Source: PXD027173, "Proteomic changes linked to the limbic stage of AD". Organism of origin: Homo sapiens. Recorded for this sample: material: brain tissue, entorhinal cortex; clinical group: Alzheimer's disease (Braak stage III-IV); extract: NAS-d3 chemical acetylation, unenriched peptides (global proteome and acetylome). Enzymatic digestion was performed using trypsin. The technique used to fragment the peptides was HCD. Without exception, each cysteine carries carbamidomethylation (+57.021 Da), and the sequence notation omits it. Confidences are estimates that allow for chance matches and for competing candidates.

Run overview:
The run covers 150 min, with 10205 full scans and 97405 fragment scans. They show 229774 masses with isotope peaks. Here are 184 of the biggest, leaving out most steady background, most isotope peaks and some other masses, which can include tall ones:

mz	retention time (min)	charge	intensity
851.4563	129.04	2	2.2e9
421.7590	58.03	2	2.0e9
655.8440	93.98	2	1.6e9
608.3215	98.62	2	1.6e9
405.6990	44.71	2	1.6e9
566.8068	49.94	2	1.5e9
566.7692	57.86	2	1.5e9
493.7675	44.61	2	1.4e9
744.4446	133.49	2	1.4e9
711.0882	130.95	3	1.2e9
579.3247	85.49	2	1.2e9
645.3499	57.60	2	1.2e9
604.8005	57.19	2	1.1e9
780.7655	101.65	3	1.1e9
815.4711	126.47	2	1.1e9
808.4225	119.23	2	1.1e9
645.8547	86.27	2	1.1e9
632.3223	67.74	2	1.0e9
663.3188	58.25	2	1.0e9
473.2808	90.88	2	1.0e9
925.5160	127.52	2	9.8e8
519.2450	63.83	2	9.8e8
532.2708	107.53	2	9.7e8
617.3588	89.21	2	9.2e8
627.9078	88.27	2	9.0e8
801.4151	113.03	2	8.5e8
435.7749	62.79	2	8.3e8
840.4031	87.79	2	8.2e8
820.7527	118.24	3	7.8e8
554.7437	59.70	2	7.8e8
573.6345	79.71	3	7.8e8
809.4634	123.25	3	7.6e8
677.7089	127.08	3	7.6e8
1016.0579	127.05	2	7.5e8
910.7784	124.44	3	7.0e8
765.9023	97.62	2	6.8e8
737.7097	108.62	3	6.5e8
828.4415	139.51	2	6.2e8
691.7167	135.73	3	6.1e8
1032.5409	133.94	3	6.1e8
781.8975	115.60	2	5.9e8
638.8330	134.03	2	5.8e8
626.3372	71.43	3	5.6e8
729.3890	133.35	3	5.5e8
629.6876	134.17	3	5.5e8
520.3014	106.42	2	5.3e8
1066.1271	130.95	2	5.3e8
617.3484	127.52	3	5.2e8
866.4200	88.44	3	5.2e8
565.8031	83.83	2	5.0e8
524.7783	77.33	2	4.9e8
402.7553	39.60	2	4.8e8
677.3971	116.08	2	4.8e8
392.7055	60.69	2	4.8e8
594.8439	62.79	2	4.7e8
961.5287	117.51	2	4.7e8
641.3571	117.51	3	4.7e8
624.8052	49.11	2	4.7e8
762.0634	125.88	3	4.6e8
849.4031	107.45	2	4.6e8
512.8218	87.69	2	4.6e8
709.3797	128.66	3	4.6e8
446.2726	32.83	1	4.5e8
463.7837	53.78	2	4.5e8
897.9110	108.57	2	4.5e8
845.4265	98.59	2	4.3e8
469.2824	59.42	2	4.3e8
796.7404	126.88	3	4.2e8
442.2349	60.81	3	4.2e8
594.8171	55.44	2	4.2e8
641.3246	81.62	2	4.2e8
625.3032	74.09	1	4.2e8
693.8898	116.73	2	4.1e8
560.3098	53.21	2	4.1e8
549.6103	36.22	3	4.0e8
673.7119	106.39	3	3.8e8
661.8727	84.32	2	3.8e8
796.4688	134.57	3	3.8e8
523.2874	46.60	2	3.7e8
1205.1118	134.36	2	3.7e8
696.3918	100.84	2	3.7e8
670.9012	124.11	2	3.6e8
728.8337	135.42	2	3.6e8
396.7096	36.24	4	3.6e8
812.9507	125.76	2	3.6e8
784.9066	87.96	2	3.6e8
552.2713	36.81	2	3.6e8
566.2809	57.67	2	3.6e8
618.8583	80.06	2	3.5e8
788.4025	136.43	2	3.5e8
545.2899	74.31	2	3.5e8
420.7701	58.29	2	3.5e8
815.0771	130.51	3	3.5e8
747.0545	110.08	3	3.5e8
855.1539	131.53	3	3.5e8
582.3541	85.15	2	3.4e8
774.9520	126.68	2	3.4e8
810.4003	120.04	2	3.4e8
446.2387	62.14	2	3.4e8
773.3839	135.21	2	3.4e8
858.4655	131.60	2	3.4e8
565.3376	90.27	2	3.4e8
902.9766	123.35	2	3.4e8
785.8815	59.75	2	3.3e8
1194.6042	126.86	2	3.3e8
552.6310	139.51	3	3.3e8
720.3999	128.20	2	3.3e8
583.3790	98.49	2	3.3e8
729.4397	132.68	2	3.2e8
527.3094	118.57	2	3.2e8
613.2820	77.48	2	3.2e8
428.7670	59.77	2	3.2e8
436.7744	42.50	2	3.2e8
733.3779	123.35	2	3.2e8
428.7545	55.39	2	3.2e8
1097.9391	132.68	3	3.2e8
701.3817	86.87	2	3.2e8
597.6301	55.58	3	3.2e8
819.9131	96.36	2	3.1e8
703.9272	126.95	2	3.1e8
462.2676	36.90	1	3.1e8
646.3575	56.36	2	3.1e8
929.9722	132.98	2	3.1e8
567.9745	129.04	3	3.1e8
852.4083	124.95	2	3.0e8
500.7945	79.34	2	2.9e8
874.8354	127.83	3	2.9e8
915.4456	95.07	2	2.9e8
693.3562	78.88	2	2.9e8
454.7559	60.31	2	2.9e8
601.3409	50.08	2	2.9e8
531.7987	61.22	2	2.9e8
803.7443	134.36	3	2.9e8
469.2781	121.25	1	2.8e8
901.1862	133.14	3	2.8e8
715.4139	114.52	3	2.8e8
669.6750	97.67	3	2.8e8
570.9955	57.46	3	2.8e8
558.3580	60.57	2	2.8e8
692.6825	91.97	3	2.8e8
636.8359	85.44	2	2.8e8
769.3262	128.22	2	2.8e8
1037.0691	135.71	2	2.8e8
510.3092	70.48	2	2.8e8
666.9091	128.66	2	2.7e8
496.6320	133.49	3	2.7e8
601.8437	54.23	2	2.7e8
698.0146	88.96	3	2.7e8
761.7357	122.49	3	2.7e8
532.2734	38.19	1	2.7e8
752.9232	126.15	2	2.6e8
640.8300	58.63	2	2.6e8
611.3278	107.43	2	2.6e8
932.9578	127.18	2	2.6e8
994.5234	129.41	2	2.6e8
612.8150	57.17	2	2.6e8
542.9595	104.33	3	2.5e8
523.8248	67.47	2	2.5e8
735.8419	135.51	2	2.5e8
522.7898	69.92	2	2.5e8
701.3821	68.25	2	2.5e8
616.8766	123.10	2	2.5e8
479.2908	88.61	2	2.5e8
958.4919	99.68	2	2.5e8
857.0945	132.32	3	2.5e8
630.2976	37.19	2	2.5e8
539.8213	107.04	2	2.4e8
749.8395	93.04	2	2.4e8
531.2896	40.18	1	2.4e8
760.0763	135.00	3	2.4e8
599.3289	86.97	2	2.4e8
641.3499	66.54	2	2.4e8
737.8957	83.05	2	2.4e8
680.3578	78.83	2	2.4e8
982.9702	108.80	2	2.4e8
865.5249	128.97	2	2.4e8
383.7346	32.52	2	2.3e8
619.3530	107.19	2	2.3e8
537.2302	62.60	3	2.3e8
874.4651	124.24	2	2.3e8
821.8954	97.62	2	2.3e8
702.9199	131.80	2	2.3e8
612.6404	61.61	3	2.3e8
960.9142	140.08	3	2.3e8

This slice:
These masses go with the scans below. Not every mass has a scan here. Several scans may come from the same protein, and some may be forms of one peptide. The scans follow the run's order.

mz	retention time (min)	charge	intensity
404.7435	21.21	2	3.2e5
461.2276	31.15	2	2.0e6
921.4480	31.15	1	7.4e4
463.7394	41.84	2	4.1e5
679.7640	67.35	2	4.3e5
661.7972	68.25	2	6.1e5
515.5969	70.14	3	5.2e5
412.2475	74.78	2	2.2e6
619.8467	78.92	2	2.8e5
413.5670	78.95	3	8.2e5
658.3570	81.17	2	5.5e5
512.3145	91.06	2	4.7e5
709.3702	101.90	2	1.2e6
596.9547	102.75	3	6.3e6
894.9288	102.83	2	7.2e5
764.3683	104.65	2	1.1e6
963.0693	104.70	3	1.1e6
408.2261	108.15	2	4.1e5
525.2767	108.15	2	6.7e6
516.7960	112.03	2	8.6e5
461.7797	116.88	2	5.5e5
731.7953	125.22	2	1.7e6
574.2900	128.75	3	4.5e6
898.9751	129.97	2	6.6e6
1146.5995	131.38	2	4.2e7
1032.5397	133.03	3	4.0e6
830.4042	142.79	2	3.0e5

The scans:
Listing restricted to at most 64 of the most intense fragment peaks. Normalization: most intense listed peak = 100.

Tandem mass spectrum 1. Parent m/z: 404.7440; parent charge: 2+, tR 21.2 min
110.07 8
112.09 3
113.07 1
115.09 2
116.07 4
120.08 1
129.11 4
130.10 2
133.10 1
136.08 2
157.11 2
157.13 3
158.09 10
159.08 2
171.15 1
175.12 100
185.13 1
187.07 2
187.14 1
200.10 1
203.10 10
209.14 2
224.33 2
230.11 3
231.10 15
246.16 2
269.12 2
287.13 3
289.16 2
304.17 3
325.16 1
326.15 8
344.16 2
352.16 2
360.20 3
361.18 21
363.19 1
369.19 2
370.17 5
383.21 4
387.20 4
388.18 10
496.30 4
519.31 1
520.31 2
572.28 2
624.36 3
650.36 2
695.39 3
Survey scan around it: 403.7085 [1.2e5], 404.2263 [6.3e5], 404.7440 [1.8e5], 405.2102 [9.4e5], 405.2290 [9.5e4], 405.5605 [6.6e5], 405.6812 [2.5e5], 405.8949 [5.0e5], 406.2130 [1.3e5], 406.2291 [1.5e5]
Top hit: LAQIHAR 95%
Matched peaks:
ion	m/z
imm. H	110.07
imm. R-NH3	112.09
y1-H2O	157.11
a2	157.13
y1-NH3	158.09
y1	175.12
b2	185.13
int. AQ	200.10
y2	246.16
y5-NH3++	304.17
y3	383.21
y4	496.30
y5	624.36
y6	695.39

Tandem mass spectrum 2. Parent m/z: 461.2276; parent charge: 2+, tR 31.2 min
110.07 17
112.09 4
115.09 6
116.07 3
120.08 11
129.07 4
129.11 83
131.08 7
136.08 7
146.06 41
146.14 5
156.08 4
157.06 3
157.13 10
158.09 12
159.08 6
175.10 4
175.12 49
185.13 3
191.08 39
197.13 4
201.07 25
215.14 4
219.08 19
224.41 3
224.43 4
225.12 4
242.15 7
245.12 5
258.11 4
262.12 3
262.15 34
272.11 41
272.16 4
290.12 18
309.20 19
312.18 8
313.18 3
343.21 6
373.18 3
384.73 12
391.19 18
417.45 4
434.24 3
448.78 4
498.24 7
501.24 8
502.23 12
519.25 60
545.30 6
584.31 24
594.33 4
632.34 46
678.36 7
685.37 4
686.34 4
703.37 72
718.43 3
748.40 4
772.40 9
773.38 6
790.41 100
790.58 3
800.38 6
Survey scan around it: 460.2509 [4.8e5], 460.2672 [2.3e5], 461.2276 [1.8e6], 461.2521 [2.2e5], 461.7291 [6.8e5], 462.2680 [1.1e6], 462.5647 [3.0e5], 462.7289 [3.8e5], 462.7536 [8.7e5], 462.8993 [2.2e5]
Top hit: MSALQESR 99%
Matched peaks:
ion	m/z
imm. R-NH3	112.09
int. SA-CO	131.08
int. AL-CO	157.13
y1-NH3	158.09
int. SA	159.08
y1	175.12
int. AL	185.13
a2	191.08
b2-H2O	201.07
b2	219.08
int. LQ	242.15
y2-NH3	245.12
int. QE	258.11
a3	262.12
y2	262.15
b3-H2O	272.11
b3	290.12
int. ALQ	313.18
y3-H2O	373.18
y3	391.19
y4-H2O	501.24
y4-NH3	502.23
y4	519.25
y5	632.34
y6-NH3	686.34
y6	703.37
y7-H2O	772.40
y7-NH3	773.38
y7	790.41

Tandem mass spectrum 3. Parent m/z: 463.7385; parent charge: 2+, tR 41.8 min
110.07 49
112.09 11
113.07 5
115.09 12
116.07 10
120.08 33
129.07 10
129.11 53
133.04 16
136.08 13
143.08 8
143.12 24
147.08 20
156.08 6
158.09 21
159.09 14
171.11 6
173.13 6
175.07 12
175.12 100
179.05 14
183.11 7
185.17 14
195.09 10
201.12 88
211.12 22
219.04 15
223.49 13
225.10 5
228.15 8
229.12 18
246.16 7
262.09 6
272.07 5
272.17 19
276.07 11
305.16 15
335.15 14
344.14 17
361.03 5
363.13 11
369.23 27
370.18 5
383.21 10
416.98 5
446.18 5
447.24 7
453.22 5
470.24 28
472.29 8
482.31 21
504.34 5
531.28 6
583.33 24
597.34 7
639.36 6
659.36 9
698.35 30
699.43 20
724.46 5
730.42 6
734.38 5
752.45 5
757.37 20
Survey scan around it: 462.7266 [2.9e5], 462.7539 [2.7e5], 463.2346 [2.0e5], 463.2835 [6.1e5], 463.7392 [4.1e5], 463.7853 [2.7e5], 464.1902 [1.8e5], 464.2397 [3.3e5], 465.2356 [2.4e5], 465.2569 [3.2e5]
Top hit: DLDLSHAR 99%
Matched peaks:
ion	m/z
imm. H	110.07
imm. R-NH3	112.09
y1-NH3	158.09
y1	175.12
a2	201.12
y2-H2O	228.15
b2	229.12
y2	246.16
b3	344.14
y3	383.21
y4-NH3	453.22
y4	470.24
y5	583.33
y6	698.35

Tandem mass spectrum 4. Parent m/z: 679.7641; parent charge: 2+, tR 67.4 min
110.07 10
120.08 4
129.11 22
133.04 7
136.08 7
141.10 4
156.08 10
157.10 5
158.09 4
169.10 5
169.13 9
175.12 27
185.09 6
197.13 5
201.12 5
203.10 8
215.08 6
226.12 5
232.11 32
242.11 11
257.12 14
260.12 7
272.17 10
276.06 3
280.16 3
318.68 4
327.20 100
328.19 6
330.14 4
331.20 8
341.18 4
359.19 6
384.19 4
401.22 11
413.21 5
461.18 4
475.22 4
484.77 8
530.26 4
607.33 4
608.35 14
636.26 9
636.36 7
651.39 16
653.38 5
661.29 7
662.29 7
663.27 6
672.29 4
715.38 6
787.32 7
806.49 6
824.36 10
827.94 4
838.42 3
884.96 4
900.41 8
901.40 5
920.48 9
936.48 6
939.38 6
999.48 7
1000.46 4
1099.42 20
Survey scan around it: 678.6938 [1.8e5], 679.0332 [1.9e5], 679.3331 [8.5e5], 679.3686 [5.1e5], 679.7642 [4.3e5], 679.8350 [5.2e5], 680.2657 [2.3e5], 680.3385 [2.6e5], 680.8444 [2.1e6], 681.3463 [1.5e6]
Top hit: CVCDYMEPER 99%
Matched peaks:
ion	m/z
a1	133.04
imm. Y	136.08
y1-NH3	158.09
y1	175.12
a2	232.11
y3-NH3	384.19
y3	401.22
y4	530.26
y5	661.29
y6	824.36
y7	939.38
y8	1099.42

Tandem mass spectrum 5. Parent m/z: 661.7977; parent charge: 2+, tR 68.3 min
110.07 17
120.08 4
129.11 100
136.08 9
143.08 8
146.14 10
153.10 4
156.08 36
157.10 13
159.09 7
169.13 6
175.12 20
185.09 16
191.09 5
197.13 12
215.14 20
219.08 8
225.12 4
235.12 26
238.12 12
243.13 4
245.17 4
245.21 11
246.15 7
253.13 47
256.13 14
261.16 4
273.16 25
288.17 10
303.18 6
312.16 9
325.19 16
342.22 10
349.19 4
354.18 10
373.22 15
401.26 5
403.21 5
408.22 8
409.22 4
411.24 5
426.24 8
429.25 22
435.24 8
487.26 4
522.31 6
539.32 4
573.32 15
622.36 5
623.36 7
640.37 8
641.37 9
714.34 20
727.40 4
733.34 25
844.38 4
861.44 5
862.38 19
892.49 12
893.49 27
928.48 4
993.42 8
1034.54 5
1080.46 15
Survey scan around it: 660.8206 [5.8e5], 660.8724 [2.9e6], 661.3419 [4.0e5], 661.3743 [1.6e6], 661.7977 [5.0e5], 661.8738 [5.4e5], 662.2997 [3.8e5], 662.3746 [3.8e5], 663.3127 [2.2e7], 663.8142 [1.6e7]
Top hit: ELSMECGLNNR 99%
Matched peaks:
ion	m/z
y1	175.12
a2	215.14
b2-H2O	225.12
b2	243.13
b3-H2O	312.16
y3	403.21
y5	573.32
y6	733.34
y7-H2O	844.38
y7	862.38
y8	993.42
y9	1080.46

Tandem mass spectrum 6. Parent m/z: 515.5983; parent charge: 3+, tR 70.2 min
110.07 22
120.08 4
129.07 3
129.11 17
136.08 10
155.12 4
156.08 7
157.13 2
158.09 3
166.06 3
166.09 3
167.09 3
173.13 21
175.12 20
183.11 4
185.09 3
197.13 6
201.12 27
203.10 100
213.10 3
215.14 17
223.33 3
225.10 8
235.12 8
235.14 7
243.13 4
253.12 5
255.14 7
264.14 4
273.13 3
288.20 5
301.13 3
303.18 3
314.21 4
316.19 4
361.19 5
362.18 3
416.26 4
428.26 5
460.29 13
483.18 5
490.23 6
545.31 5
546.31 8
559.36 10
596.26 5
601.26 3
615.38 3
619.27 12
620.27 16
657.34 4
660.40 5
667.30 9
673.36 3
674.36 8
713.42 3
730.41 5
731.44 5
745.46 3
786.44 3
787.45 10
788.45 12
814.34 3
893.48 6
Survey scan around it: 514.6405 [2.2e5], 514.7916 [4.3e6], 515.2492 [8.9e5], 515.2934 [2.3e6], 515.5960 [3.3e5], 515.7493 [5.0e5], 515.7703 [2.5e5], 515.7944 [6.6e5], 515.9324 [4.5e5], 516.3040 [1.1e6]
Top hit: SHEEIAM[Oxidation]ATVTALR 99%
Matched peaks:
ion	m/z
imm. H	110.07
y1-NH3	158.09
y1	175.12
b2	225.10
y2	288.20
y4	460.29
b4	483.18
y5	559.36
b5	596.26
y6	660.40
b6	667.30
y7-H2O	713.42
y7	731.44
b7	814.34

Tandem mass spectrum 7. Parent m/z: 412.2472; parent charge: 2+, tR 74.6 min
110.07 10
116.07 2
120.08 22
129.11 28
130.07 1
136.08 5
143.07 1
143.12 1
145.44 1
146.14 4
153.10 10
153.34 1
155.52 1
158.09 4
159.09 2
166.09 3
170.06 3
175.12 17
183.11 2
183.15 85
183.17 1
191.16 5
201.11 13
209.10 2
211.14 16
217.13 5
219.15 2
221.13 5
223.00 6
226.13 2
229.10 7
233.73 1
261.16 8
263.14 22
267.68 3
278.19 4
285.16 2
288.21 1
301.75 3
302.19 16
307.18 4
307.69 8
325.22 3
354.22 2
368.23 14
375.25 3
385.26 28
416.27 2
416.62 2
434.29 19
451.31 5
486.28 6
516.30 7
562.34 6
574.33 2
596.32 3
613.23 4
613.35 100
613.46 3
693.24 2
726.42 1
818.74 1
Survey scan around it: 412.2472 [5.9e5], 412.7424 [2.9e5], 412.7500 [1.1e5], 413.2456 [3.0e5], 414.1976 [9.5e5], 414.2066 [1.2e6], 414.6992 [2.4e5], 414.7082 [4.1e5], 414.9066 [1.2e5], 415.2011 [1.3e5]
Top hit: PIPMPIR 99%
Matched peaks:
ion	m/z
y1-NH3	158.09
y1	175.12
a2	183.15
int. PM-CO	201.11
b2	211.14
int. PM	229.10
y2	288.21
y5++	307.18
y3-NH3	368.23
y3	385.26
y4	516.30
y5-NH3	596.32
y5	613.35

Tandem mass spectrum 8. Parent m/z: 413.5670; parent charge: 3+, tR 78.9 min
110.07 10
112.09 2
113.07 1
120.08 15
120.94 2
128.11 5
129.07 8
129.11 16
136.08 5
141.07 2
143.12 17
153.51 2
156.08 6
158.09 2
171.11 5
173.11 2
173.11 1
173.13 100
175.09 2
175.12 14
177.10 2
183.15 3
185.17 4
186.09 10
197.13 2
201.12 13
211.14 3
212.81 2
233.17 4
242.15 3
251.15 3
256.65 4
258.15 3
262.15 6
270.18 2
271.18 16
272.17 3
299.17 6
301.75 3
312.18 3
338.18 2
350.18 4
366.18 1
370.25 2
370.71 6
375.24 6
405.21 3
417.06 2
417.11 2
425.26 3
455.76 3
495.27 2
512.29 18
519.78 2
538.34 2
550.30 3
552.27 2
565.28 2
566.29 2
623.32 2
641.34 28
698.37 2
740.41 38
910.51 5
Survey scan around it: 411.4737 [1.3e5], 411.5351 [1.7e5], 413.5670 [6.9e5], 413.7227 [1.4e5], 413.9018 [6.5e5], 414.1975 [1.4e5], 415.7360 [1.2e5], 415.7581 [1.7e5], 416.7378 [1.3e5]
Top hit: SLGAGIVEHLSR 99%
Matched peaks:
ion	m/z
imm. H	110.07
imm. R-NH3	112.09
int. GA	129.07
int. LG-CO	143.12
y1-NH3	158.09
int. LG	171.11
a2	173.13
y1	175.12
int. GAG	186.09
b2	201.12
int. LGA	242.15
int. HL	251.15
y4++	256.65
b3	258.15
y2	262.15
int. GIV	270.18
int. LGAG	299.17
int. HLS	338.18
int. VEH	366.18
y6++	370.71
y3	375.24
y8++	455.76
y4-NH3	495.27
y4	512.29
y10++	519.78
y5-H2O	623.32
y5	641.34
y6	740.41
y8	910.51

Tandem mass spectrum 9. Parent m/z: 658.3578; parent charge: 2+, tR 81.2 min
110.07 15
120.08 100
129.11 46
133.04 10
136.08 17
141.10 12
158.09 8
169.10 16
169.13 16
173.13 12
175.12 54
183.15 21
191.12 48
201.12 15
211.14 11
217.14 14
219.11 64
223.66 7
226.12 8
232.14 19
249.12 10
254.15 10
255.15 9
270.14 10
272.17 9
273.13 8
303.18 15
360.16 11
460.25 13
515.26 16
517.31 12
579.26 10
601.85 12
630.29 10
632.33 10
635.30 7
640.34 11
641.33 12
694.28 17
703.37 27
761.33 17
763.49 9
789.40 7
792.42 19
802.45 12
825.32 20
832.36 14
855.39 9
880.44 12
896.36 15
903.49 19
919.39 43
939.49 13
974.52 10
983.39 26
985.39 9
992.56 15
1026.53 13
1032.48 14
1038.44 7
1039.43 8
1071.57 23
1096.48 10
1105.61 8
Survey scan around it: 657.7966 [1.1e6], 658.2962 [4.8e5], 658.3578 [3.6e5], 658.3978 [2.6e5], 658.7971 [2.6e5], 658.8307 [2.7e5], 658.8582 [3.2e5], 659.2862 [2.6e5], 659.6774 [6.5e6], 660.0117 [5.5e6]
Top hit: IMPATVADATAVR 99%
Matched peaks:
ion	m/z
y1-NH3	158.09
y1	175.12
a2	217.14
y5	517.31
y6	632.33
y7	703.37
y8	802.45
y9	903.49
y10	974.52
y11	1071.57

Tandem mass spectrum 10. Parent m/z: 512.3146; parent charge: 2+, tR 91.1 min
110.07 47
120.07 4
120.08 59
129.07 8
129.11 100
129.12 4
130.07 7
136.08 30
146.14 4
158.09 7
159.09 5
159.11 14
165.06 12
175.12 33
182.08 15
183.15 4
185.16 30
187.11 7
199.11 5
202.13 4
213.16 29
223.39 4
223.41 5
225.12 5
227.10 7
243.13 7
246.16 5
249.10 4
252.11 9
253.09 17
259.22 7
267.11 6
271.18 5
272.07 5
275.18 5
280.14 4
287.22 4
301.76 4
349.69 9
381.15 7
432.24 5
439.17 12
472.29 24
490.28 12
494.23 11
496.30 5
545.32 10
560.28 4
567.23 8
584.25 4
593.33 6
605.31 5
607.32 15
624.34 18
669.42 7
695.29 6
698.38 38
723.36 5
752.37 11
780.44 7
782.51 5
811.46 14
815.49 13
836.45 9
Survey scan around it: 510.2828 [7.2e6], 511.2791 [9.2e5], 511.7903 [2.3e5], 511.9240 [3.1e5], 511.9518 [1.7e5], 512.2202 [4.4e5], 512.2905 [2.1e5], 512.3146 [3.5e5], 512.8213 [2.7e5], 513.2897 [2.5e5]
Top hit: IVLPEPSIR 98%
Matched peaks:
ion	m/z
y1-NH3	158.09
y1	175.12
a2	185.16
b2	213.16
y6++	349.69
y4	472.29
y6	698.38
y7	811.46

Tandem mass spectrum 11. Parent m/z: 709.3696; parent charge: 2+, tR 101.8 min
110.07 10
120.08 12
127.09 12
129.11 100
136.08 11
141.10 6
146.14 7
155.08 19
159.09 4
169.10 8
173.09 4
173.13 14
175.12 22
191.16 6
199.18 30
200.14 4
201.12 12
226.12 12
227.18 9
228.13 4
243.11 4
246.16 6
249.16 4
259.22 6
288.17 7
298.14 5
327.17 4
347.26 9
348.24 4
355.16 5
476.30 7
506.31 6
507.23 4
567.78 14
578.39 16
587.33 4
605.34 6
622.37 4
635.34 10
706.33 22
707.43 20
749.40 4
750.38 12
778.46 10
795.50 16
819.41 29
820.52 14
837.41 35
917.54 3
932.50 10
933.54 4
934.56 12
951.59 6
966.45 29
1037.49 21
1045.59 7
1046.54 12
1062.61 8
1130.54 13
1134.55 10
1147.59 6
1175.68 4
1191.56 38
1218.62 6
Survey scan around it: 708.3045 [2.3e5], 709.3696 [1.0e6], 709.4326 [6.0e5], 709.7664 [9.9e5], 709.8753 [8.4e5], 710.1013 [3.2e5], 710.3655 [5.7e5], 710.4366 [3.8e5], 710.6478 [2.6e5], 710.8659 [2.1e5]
Top hit: ILGPAESDEFLAR 99%
Matched peaks:
ion	m/z
imm. F	120.08
y1	175.12
a2	199.18
int. GPA	226.12
b2	227.18
y2	246.16
int. PAE	298.14
int. GPAE	355.16
y4	506.31
y10++	567.78
y5	635.34
y6	750.38
y7	837.41
y8	966.45
y9	1037.49
y10	1134.55
y11	1191.56

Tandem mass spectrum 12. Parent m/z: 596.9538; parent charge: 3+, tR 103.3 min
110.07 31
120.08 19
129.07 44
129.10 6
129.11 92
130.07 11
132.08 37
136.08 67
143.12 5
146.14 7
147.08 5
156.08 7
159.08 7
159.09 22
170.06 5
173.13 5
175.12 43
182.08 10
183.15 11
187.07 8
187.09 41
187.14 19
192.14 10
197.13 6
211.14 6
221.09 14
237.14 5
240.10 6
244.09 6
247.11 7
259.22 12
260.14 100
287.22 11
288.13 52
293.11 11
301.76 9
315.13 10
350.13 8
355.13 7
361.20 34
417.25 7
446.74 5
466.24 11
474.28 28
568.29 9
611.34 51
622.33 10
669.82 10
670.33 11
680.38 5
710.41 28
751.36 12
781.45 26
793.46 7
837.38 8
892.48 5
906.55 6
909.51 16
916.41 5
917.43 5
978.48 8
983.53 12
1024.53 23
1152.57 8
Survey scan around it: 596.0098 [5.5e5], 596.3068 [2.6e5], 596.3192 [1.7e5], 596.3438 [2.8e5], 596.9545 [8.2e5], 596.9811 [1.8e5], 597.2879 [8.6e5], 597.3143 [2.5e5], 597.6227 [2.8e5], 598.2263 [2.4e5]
Top hit: TWYGEQDQAVHLWR 99%
Matched peaks:
ion	m/z
imm. H	110.07
imm. Y	136.08
int. GE-CO	159.08
imm. W	159.09
y1	175.12
int. GE	187.07
int. YG	221.09
int. VH	237.14
int. QD	244.09
a2	260.14
b2	288.13
int. GEQ	315.13
int. YGE	350.13
y2	361.20
y7-NH3++	446.74
y3	474.28
y9-NH3++	568.29
y4	611.34
y11++	669.82
y11++ isotope	670.33
y5	710.41
y12++	751.36
y6	781.45
y7-NH3	892.48
y7	909.51
y8	1024.53
y9	1152.57

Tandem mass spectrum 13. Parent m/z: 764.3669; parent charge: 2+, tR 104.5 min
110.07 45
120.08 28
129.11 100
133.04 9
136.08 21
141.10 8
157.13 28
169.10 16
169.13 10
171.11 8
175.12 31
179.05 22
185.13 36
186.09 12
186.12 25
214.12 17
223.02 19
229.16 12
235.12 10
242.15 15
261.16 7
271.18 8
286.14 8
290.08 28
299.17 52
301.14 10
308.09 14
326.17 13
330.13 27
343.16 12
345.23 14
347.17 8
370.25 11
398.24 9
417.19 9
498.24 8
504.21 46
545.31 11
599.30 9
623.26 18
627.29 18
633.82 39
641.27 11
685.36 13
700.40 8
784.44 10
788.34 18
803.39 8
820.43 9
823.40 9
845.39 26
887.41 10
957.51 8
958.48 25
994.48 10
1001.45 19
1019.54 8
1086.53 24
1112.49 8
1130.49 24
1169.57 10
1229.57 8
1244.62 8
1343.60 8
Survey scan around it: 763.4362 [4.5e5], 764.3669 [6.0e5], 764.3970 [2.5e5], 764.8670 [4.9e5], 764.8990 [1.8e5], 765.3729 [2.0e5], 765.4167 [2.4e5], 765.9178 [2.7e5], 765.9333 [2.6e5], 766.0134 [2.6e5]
Top hit: LANVENVFHPVEC 99%
Matched peaks:
ion	m/z
imm. H	110.07
imm. F	120.08
imm. C(cam)	133.04
a2	157.13
y1	179.05
b2	185.13
y2-H2O	290.08
b3	299.17
y2	308.09
int. PVE	326.17
int. NVE	343.16
a4	370.25
b4	398.24
int. NVFH	498.24
y4	504.21
y5-H2O	623.26
y5	641.27
y6	788.34
y7	887.41
y8	1001.45
y9-H2O	1112.49
y9	1130.49
y10	1229.57
y11	1343.60

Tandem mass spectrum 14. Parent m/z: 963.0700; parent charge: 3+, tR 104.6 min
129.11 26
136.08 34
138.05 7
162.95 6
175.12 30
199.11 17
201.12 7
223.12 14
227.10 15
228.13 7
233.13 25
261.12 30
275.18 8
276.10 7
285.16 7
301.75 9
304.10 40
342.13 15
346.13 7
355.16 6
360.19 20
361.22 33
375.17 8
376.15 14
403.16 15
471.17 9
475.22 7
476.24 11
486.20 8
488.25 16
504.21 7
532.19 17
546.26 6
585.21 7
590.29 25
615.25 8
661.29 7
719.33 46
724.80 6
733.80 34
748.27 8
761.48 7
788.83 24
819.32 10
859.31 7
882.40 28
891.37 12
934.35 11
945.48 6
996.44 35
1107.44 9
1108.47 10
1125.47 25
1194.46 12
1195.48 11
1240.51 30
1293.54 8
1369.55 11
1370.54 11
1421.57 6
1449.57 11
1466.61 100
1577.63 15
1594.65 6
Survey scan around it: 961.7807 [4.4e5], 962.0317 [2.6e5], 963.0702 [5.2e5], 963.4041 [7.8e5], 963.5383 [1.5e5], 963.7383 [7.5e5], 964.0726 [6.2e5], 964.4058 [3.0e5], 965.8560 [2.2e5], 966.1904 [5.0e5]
Top hit: GDMVTEDADPYVQPEDENYENDSVR 99%
Matched peaks:
ion	m/z
imm. Y	136.08
y1	175.12
int. PE-CO	199.11
int. VT	201.12
int. PE	227.10
int. VQ	228.13
int. PY-CO	233.13
int. PY	261.12
a3	276.10
b3	304.10
int. PED	342.13
int. TED	346.13
int. QPE	355.16
int. PYV	360.19
y3	361.22
a4	375.17
int. DPY	376.15
b4	403.16
int. PEDE	471.17
int. DPYV	475.22
y4	476.24
b5-H2O	486.20
int. PYVQ	488.25
b5	504.21
int. PEDEN	585.21
y5	590.29
b6-H2O	615.25
y6	719.33
y12-H2O++	724.80
y12++	733.80
b7	748.27
y13-H2O++	788.83
b8	819.32
y7	882.40
b9	934.35
y8	996.44
y9-NH3	1108.47
y9	1125.47
b11	1194.46
y10	1240.51
b12	1293.54
y11	1369.55
b13	1421.57
y12-NH3	1449.57
y12	1466.61
y13-NH3	1577.63
y13	1594.65

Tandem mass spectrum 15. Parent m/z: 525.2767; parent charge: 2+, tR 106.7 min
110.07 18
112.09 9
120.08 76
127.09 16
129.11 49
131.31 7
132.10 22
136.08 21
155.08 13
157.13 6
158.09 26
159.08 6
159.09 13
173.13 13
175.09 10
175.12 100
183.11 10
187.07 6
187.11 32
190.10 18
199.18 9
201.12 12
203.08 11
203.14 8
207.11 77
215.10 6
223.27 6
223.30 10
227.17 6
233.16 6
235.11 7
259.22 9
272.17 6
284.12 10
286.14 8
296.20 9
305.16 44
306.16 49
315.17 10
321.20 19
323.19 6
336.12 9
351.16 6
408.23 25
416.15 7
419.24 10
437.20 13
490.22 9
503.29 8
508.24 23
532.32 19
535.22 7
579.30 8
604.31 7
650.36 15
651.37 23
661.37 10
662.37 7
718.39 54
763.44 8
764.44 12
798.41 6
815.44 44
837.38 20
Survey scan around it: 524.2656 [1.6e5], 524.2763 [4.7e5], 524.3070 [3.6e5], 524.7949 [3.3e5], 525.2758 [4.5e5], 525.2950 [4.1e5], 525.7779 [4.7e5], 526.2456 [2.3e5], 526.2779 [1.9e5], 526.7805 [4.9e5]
Top hit: SFPGELLMR 99%
Matched peaks:
ion	m/z
imm. R-NH3	112.09
imm. F	120.08
int. PG-CO	127.09
int. PG	155.08
y1-NH3	158.09
int. GE-CO	159.08
y1	175.12
int. GE	187.07
int. LL-CO	199.18
a2	207.11
int. LL	227.17
b2	235.11
int. PGE	284.12
y2	306.16
y7++	408.23
y3	419.24
y4	532.32
y5	661.37
y6	718.39
y7	815.44

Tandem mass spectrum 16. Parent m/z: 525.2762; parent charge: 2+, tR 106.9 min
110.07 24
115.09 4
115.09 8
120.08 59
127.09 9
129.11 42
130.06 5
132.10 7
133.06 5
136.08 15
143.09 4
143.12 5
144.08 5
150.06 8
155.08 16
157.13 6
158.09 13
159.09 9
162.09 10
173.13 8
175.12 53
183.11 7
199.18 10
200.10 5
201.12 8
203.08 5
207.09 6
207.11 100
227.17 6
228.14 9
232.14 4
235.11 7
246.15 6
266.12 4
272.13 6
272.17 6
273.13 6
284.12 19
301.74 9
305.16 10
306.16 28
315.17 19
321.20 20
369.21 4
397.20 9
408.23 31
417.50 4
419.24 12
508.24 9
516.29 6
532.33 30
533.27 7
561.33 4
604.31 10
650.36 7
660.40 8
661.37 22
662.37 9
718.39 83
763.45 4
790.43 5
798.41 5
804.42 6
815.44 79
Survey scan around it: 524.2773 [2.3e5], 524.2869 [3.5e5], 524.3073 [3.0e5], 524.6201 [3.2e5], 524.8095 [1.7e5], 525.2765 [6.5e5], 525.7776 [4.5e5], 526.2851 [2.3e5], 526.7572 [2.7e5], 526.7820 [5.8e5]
Same precursor as scan 15 and at about the same time. The peaks in common include scan 15's y1, y2, y3, y4, y5, y6, y7 and y7++.
Top hit: SFPGELLMR 99%
Matched peaks:
ion	m/z
imm. F	120.08
int. PG-CO	127.09
int. PG	155.08
y1-NH3	158.09
y1	175.12
int. LL-CO	199.18
a2	207.11
int. LL	227.17
b2	235.11
int. PGE	284.12
y2	306.16
y7++	408.23
y3	419.24
y4	532.33
y5	661.37
y6	718.39
y7	815.44

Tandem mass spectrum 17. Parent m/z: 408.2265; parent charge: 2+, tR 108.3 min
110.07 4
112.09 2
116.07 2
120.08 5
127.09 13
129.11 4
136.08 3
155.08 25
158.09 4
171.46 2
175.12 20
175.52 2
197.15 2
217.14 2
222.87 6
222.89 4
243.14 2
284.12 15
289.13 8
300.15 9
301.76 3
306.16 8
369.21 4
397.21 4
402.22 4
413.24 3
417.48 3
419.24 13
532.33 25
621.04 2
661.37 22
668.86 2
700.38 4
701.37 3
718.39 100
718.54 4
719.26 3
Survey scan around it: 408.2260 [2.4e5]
Compared with scan 16, the neutral mass is about 234.10 Da lighter. The two peak together, so the shorter may have broken off the longer in the ion source. Recurring here: scan 16's y1, y2, y3, y4, y5 and y6.
Top hit: PGELLMR 98%
Matched peaks:
ion	m/z
imm. R-NH3	112.09
a2	127.09
b2	155.08
y1-NH3	158.09
y1	175.12
int. EL	243.14
b3	284.12
y2-NH3	289.13
int. GEL	300.15
y2	306.16
a4	369.21
b4	397.21
y3-NH3	402.22
int. GELL	413.24
y3	419.24
y4	532.33
y5	661.37
y6-H2O	700.38
y6-NH3	701.37
y6	718.39

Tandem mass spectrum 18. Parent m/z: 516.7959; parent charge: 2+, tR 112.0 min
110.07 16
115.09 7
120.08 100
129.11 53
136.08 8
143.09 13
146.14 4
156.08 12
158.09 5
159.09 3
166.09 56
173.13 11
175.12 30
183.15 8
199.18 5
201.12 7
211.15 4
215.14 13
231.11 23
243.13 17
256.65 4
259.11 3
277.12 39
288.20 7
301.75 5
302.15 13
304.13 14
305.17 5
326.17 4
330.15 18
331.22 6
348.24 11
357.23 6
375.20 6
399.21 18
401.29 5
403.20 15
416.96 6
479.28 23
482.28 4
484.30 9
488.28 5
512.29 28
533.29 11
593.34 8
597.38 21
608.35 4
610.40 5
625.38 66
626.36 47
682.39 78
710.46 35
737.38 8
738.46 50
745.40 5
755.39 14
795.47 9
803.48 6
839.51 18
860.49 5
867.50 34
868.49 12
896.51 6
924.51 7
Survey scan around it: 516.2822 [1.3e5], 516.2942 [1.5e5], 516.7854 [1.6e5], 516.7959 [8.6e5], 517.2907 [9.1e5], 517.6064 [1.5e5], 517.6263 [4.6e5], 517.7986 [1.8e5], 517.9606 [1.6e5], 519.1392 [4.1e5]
Top hit: RNQLLLEF 98%
Matched peaks:
ion	m/z
imm. F	120.08
y1	166.09
b4++	256.65
y2-H2O	277.12
b3	399.21
a4	484.30
b4	512.29
a5	597.38
b5-NH3	608.35
b5	625.38
a6	710.46
b6	738.46
a7	839.51
b7	867.50

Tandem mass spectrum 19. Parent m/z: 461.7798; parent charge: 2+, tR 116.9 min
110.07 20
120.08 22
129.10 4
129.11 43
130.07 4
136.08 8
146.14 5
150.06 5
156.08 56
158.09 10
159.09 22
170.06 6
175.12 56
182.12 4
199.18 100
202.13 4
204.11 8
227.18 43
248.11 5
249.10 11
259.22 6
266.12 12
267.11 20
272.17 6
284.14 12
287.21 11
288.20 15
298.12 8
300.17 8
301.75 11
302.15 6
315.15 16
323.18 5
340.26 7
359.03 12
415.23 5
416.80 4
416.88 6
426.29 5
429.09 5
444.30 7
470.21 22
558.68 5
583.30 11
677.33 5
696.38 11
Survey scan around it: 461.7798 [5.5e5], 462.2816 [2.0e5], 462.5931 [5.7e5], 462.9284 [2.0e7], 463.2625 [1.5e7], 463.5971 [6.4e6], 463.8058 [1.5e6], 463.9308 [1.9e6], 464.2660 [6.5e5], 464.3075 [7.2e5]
Top hit: LLLIWQH 98%
Matched peaks:
ion	m/z
imm. H	110.07
y1	156.08
imm. W	159.09
a2	199.18
b2	227.18
y2-H2O	266.12
y2-NH3	267.11
y2	284.14
int. IW	300.17
int. WQ	315.15
b3	340.26
y3	470.21
y4	583.30
y5	696.38

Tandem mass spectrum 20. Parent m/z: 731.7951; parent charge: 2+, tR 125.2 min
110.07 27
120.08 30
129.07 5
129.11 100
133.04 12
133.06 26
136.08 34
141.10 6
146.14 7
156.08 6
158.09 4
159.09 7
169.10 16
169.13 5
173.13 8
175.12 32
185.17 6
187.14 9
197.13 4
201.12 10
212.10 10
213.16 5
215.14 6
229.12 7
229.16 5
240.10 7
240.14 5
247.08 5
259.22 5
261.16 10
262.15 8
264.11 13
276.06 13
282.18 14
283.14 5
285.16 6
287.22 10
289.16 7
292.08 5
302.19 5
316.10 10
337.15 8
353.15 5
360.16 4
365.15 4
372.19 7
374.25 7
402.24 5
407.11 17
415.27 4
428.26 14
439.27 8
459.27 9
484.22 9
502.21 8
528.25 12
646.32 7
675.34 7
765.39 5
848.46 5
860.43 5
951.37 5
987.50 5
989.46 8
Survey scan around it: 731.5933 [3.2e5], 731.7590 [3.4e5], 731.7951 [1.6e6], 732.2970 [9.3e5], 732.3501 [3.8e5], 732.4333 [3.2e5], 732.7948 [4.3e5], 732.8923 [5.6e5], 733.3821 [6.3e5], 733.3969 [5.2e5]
Top hit: FSGGYPALMDCMN 70% / another sequence or form 30%
Matched peaks:
ion	m/z
imm. F	120.08
imm. C(cam)	133.04
y1	133.06
imm. Y	136.08
y2-NH3	247.08
y2	264.11
y3-NH3	407.11
y8	951.37

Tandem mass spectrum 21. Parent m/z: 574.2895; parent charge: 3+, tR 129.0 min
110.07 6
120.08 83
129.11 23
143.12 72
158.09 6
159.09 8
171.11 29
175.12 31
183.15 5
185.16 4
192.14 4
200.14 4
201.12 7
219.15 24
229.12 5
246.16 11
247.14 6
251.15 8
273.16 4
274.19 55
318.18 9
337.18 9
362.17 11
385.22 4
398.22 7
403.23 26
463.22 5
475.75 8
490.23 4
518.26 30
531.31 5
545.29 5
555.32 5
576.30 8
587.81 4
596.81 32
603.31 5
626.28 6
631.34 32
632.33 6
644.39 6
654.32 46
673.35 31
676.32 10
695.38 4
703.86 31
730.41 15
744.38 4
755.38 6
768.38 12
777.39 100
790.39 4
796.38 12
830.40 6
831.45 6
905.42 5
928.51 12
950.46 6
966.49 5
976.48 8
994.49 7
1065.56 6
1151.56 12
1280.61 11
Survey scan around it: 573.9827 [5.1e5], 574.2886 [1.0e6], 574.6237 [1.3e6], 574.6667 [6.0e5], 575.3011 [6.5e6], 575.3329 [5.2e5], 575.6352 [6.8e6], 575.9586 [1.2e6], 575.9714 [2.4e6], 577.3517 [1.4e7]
Top hit: LHFFMPGFAPLTAQGS 98%
Matched peaks:
ion	m/z
imm. H	110.07
imm. F	120.08
b2	251.15
y4	362.17
b3	398.22
y5	463.22
b4	545.29
y6	576.30
y7	673.35
b5	676.32
y8	744.38
b6-H2O	755.38
b7	830.40

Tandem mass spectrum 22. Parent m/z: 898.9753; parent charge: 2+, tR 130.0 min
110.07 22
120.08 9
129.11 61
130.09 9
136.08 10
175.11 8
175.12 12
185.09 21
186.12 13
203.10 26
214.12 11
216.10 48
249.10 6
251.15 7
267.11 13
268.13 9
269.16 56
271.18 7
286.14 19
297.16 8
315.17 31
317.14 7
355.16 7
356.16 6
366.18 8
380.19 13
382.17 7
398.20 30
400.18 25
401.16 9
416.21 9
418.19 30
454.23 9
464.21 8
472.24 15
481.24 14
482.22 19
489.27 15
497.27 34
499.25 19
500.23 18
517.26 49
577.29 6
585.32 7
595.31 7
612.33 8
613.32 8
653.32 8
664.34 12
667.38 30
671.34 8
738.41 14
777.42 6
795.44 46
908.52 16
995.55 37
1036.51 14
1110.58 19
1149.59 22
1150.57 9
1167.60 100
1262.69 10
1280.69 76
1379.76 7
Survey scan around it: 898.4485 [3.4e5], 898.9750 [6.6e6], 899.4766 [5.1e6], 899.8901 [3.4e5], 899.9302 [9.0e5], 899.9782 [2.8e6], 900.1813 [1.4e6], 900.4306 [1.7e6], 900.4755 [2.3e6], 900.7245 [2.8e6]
Top hit: TTTNVLGDSLGAGIVEHL 99%
Matched peaks:
ion	m/z
imm. H	110.07
a2	175.11
b2-H2O	185.09
int. NV-CO	186.12
b2	203.10
int. NV	214.12
int. TN	216.10
int. EH-H2O	249.10
y2-H2O	251.15
int. EH	267.11
y2	269.16
b3-H2O	286.14
int. TNV-H2O	297.16
int. TNV	315.17
int. TTN	317.14
int. VEH	366.18
y3-H2O	380.19
y3	398.20
b4-H2O	400.18
b4-NH3	401.16
b4	418.19
a5	489.27
y4	497.27
b5-H2O	499.25
b5-NH3	500.23
b5	517.26
b6-H2O	612.33
b6-NH3	613.32
y6	667.38
y7	738.41
y8	795.44
y9	908.52
y10	995.55
y11	1110.58
y12-H2O	1149.59
y12	1167.60
y13-H2O	1262.69
y13	1280.69
y14	1379.76

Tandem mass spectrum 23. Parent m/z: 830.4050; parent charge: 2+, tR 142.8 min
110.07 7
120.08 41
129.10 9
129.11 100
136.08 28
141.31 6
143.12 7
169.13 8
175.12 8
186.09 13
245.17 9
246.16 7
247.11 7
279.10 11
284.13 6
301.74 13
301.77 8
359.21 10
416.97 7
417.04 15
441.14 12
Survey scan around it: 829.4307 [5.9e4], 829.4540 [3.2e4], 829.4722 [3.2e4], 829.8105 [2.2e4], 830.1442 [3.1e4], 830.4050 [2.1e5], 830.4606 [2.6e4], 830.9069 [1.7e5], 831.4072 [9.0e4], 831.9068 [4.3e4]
Top hit: unidentified

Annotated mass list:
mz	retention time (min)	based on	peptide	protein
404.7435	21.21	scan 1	LAQIHAR	DTNA (or a close relative)
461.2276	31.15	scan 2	MSALQESR	DTNA (or a close relative)
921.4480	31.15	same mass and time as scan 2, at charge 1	MSALQESR	DTNA (or a close relative)
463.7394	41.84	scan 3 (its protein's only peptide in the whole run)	DLDLSHAR	RELN (rests on one peptide)
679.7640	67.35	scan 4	CVCDYMEPER	TSC2
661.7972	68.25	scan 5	ELSMECGLNNR	TSC2
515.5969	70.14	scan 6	SHEEIAM[Oxidation]ATVTALR	ALDOA
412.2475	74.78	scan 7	PIPMPIR	DTNA
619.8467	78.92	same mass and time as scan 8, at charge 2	SLGAGIVEHLSR	SLC1A3
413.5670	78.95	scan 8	SLGAGIVEHLSR	SLC1A3
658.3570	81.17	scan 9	IMPATVADATAVR	UBR4
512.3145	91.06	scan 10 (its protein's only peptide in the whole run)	IVLPEPSIR	GRK3 (rests on one peptide)
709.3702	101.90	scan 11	ILGPAESDEFLAR	UBR4
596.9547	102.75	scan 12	TWYGEQDQAVHLWR	NIPSNAP1 (or a close relative)
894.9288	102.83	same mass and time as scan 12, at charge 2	TWYGEQDQAVHLWR	NIPSNAP1 (or a close relative)
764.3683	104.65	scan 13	LANVENVFHPVEC	DTNA
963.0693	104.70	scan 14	GDMVTEDADPYVQPEDENYENDSVR	DTNA
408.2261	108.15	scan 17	PGELLMR	SLC1A3 (or a close relative)
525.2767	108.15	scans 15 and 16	SFPGELLMR	SLC1A3 (or a close relative)
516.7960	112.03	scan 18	RNQLLLEF	NIPSNAP1
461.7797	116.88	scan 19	LLLIWQH	UBR4
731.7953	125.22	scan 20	FSGGYPALMDCMN (uncertain)	NIPSNAP1, if the peptide is right
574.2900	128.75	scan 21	LHFFMPGFAPLTAQGS	TUBB1
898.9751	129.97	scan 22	TTTNVLGDSLGAGIVEHL	SLC1A3
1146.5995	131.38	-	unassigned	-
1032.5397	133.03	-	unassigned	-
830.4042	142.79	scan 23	unassigned	-

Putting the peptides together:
- Scans 1, 2, 7, 13 and 14: 5 peptides of Dystrobrevin alpha (DTNA, Q9Y4J8). These scans cover residues 231-243, 532-539, 572-578, 670-676 and 692-716 of its 743 residues. 2 of the peptides could also come from a close relative.
- Scans 4 and 5: 2 peptides of Tuberin (TSC2, P49815). These scans cover residues 47-57 and 644-653 of its 1807 residues.
- Scans 8, 15, 16, 17 and 22: 4 peptides of Excitatory amino acid transporter 1 (SLC1A3, P43003). These scans cover residues 82-90 and 480-499 of its 542 residues. 2 of the peptides could also come from a close relative.
- Scans 9, 11 and 19: 3 peptides of E3 ubiquitin-protein ligase UBR4 (UBR4, Q5T4S7). These scans cover residues 284-296, 760-766 and 1337-1349 of its 5183 residues.
- Scans 12 and 18: 2 peptides of Protein NipSnap homolog 1 (NIPSNAP1, Q9BPW8). These scans cover residues 114-127 and 163-170 of its 284 residues. 1 of the peptides could also come from a close relative. Scan 20 may belong here too.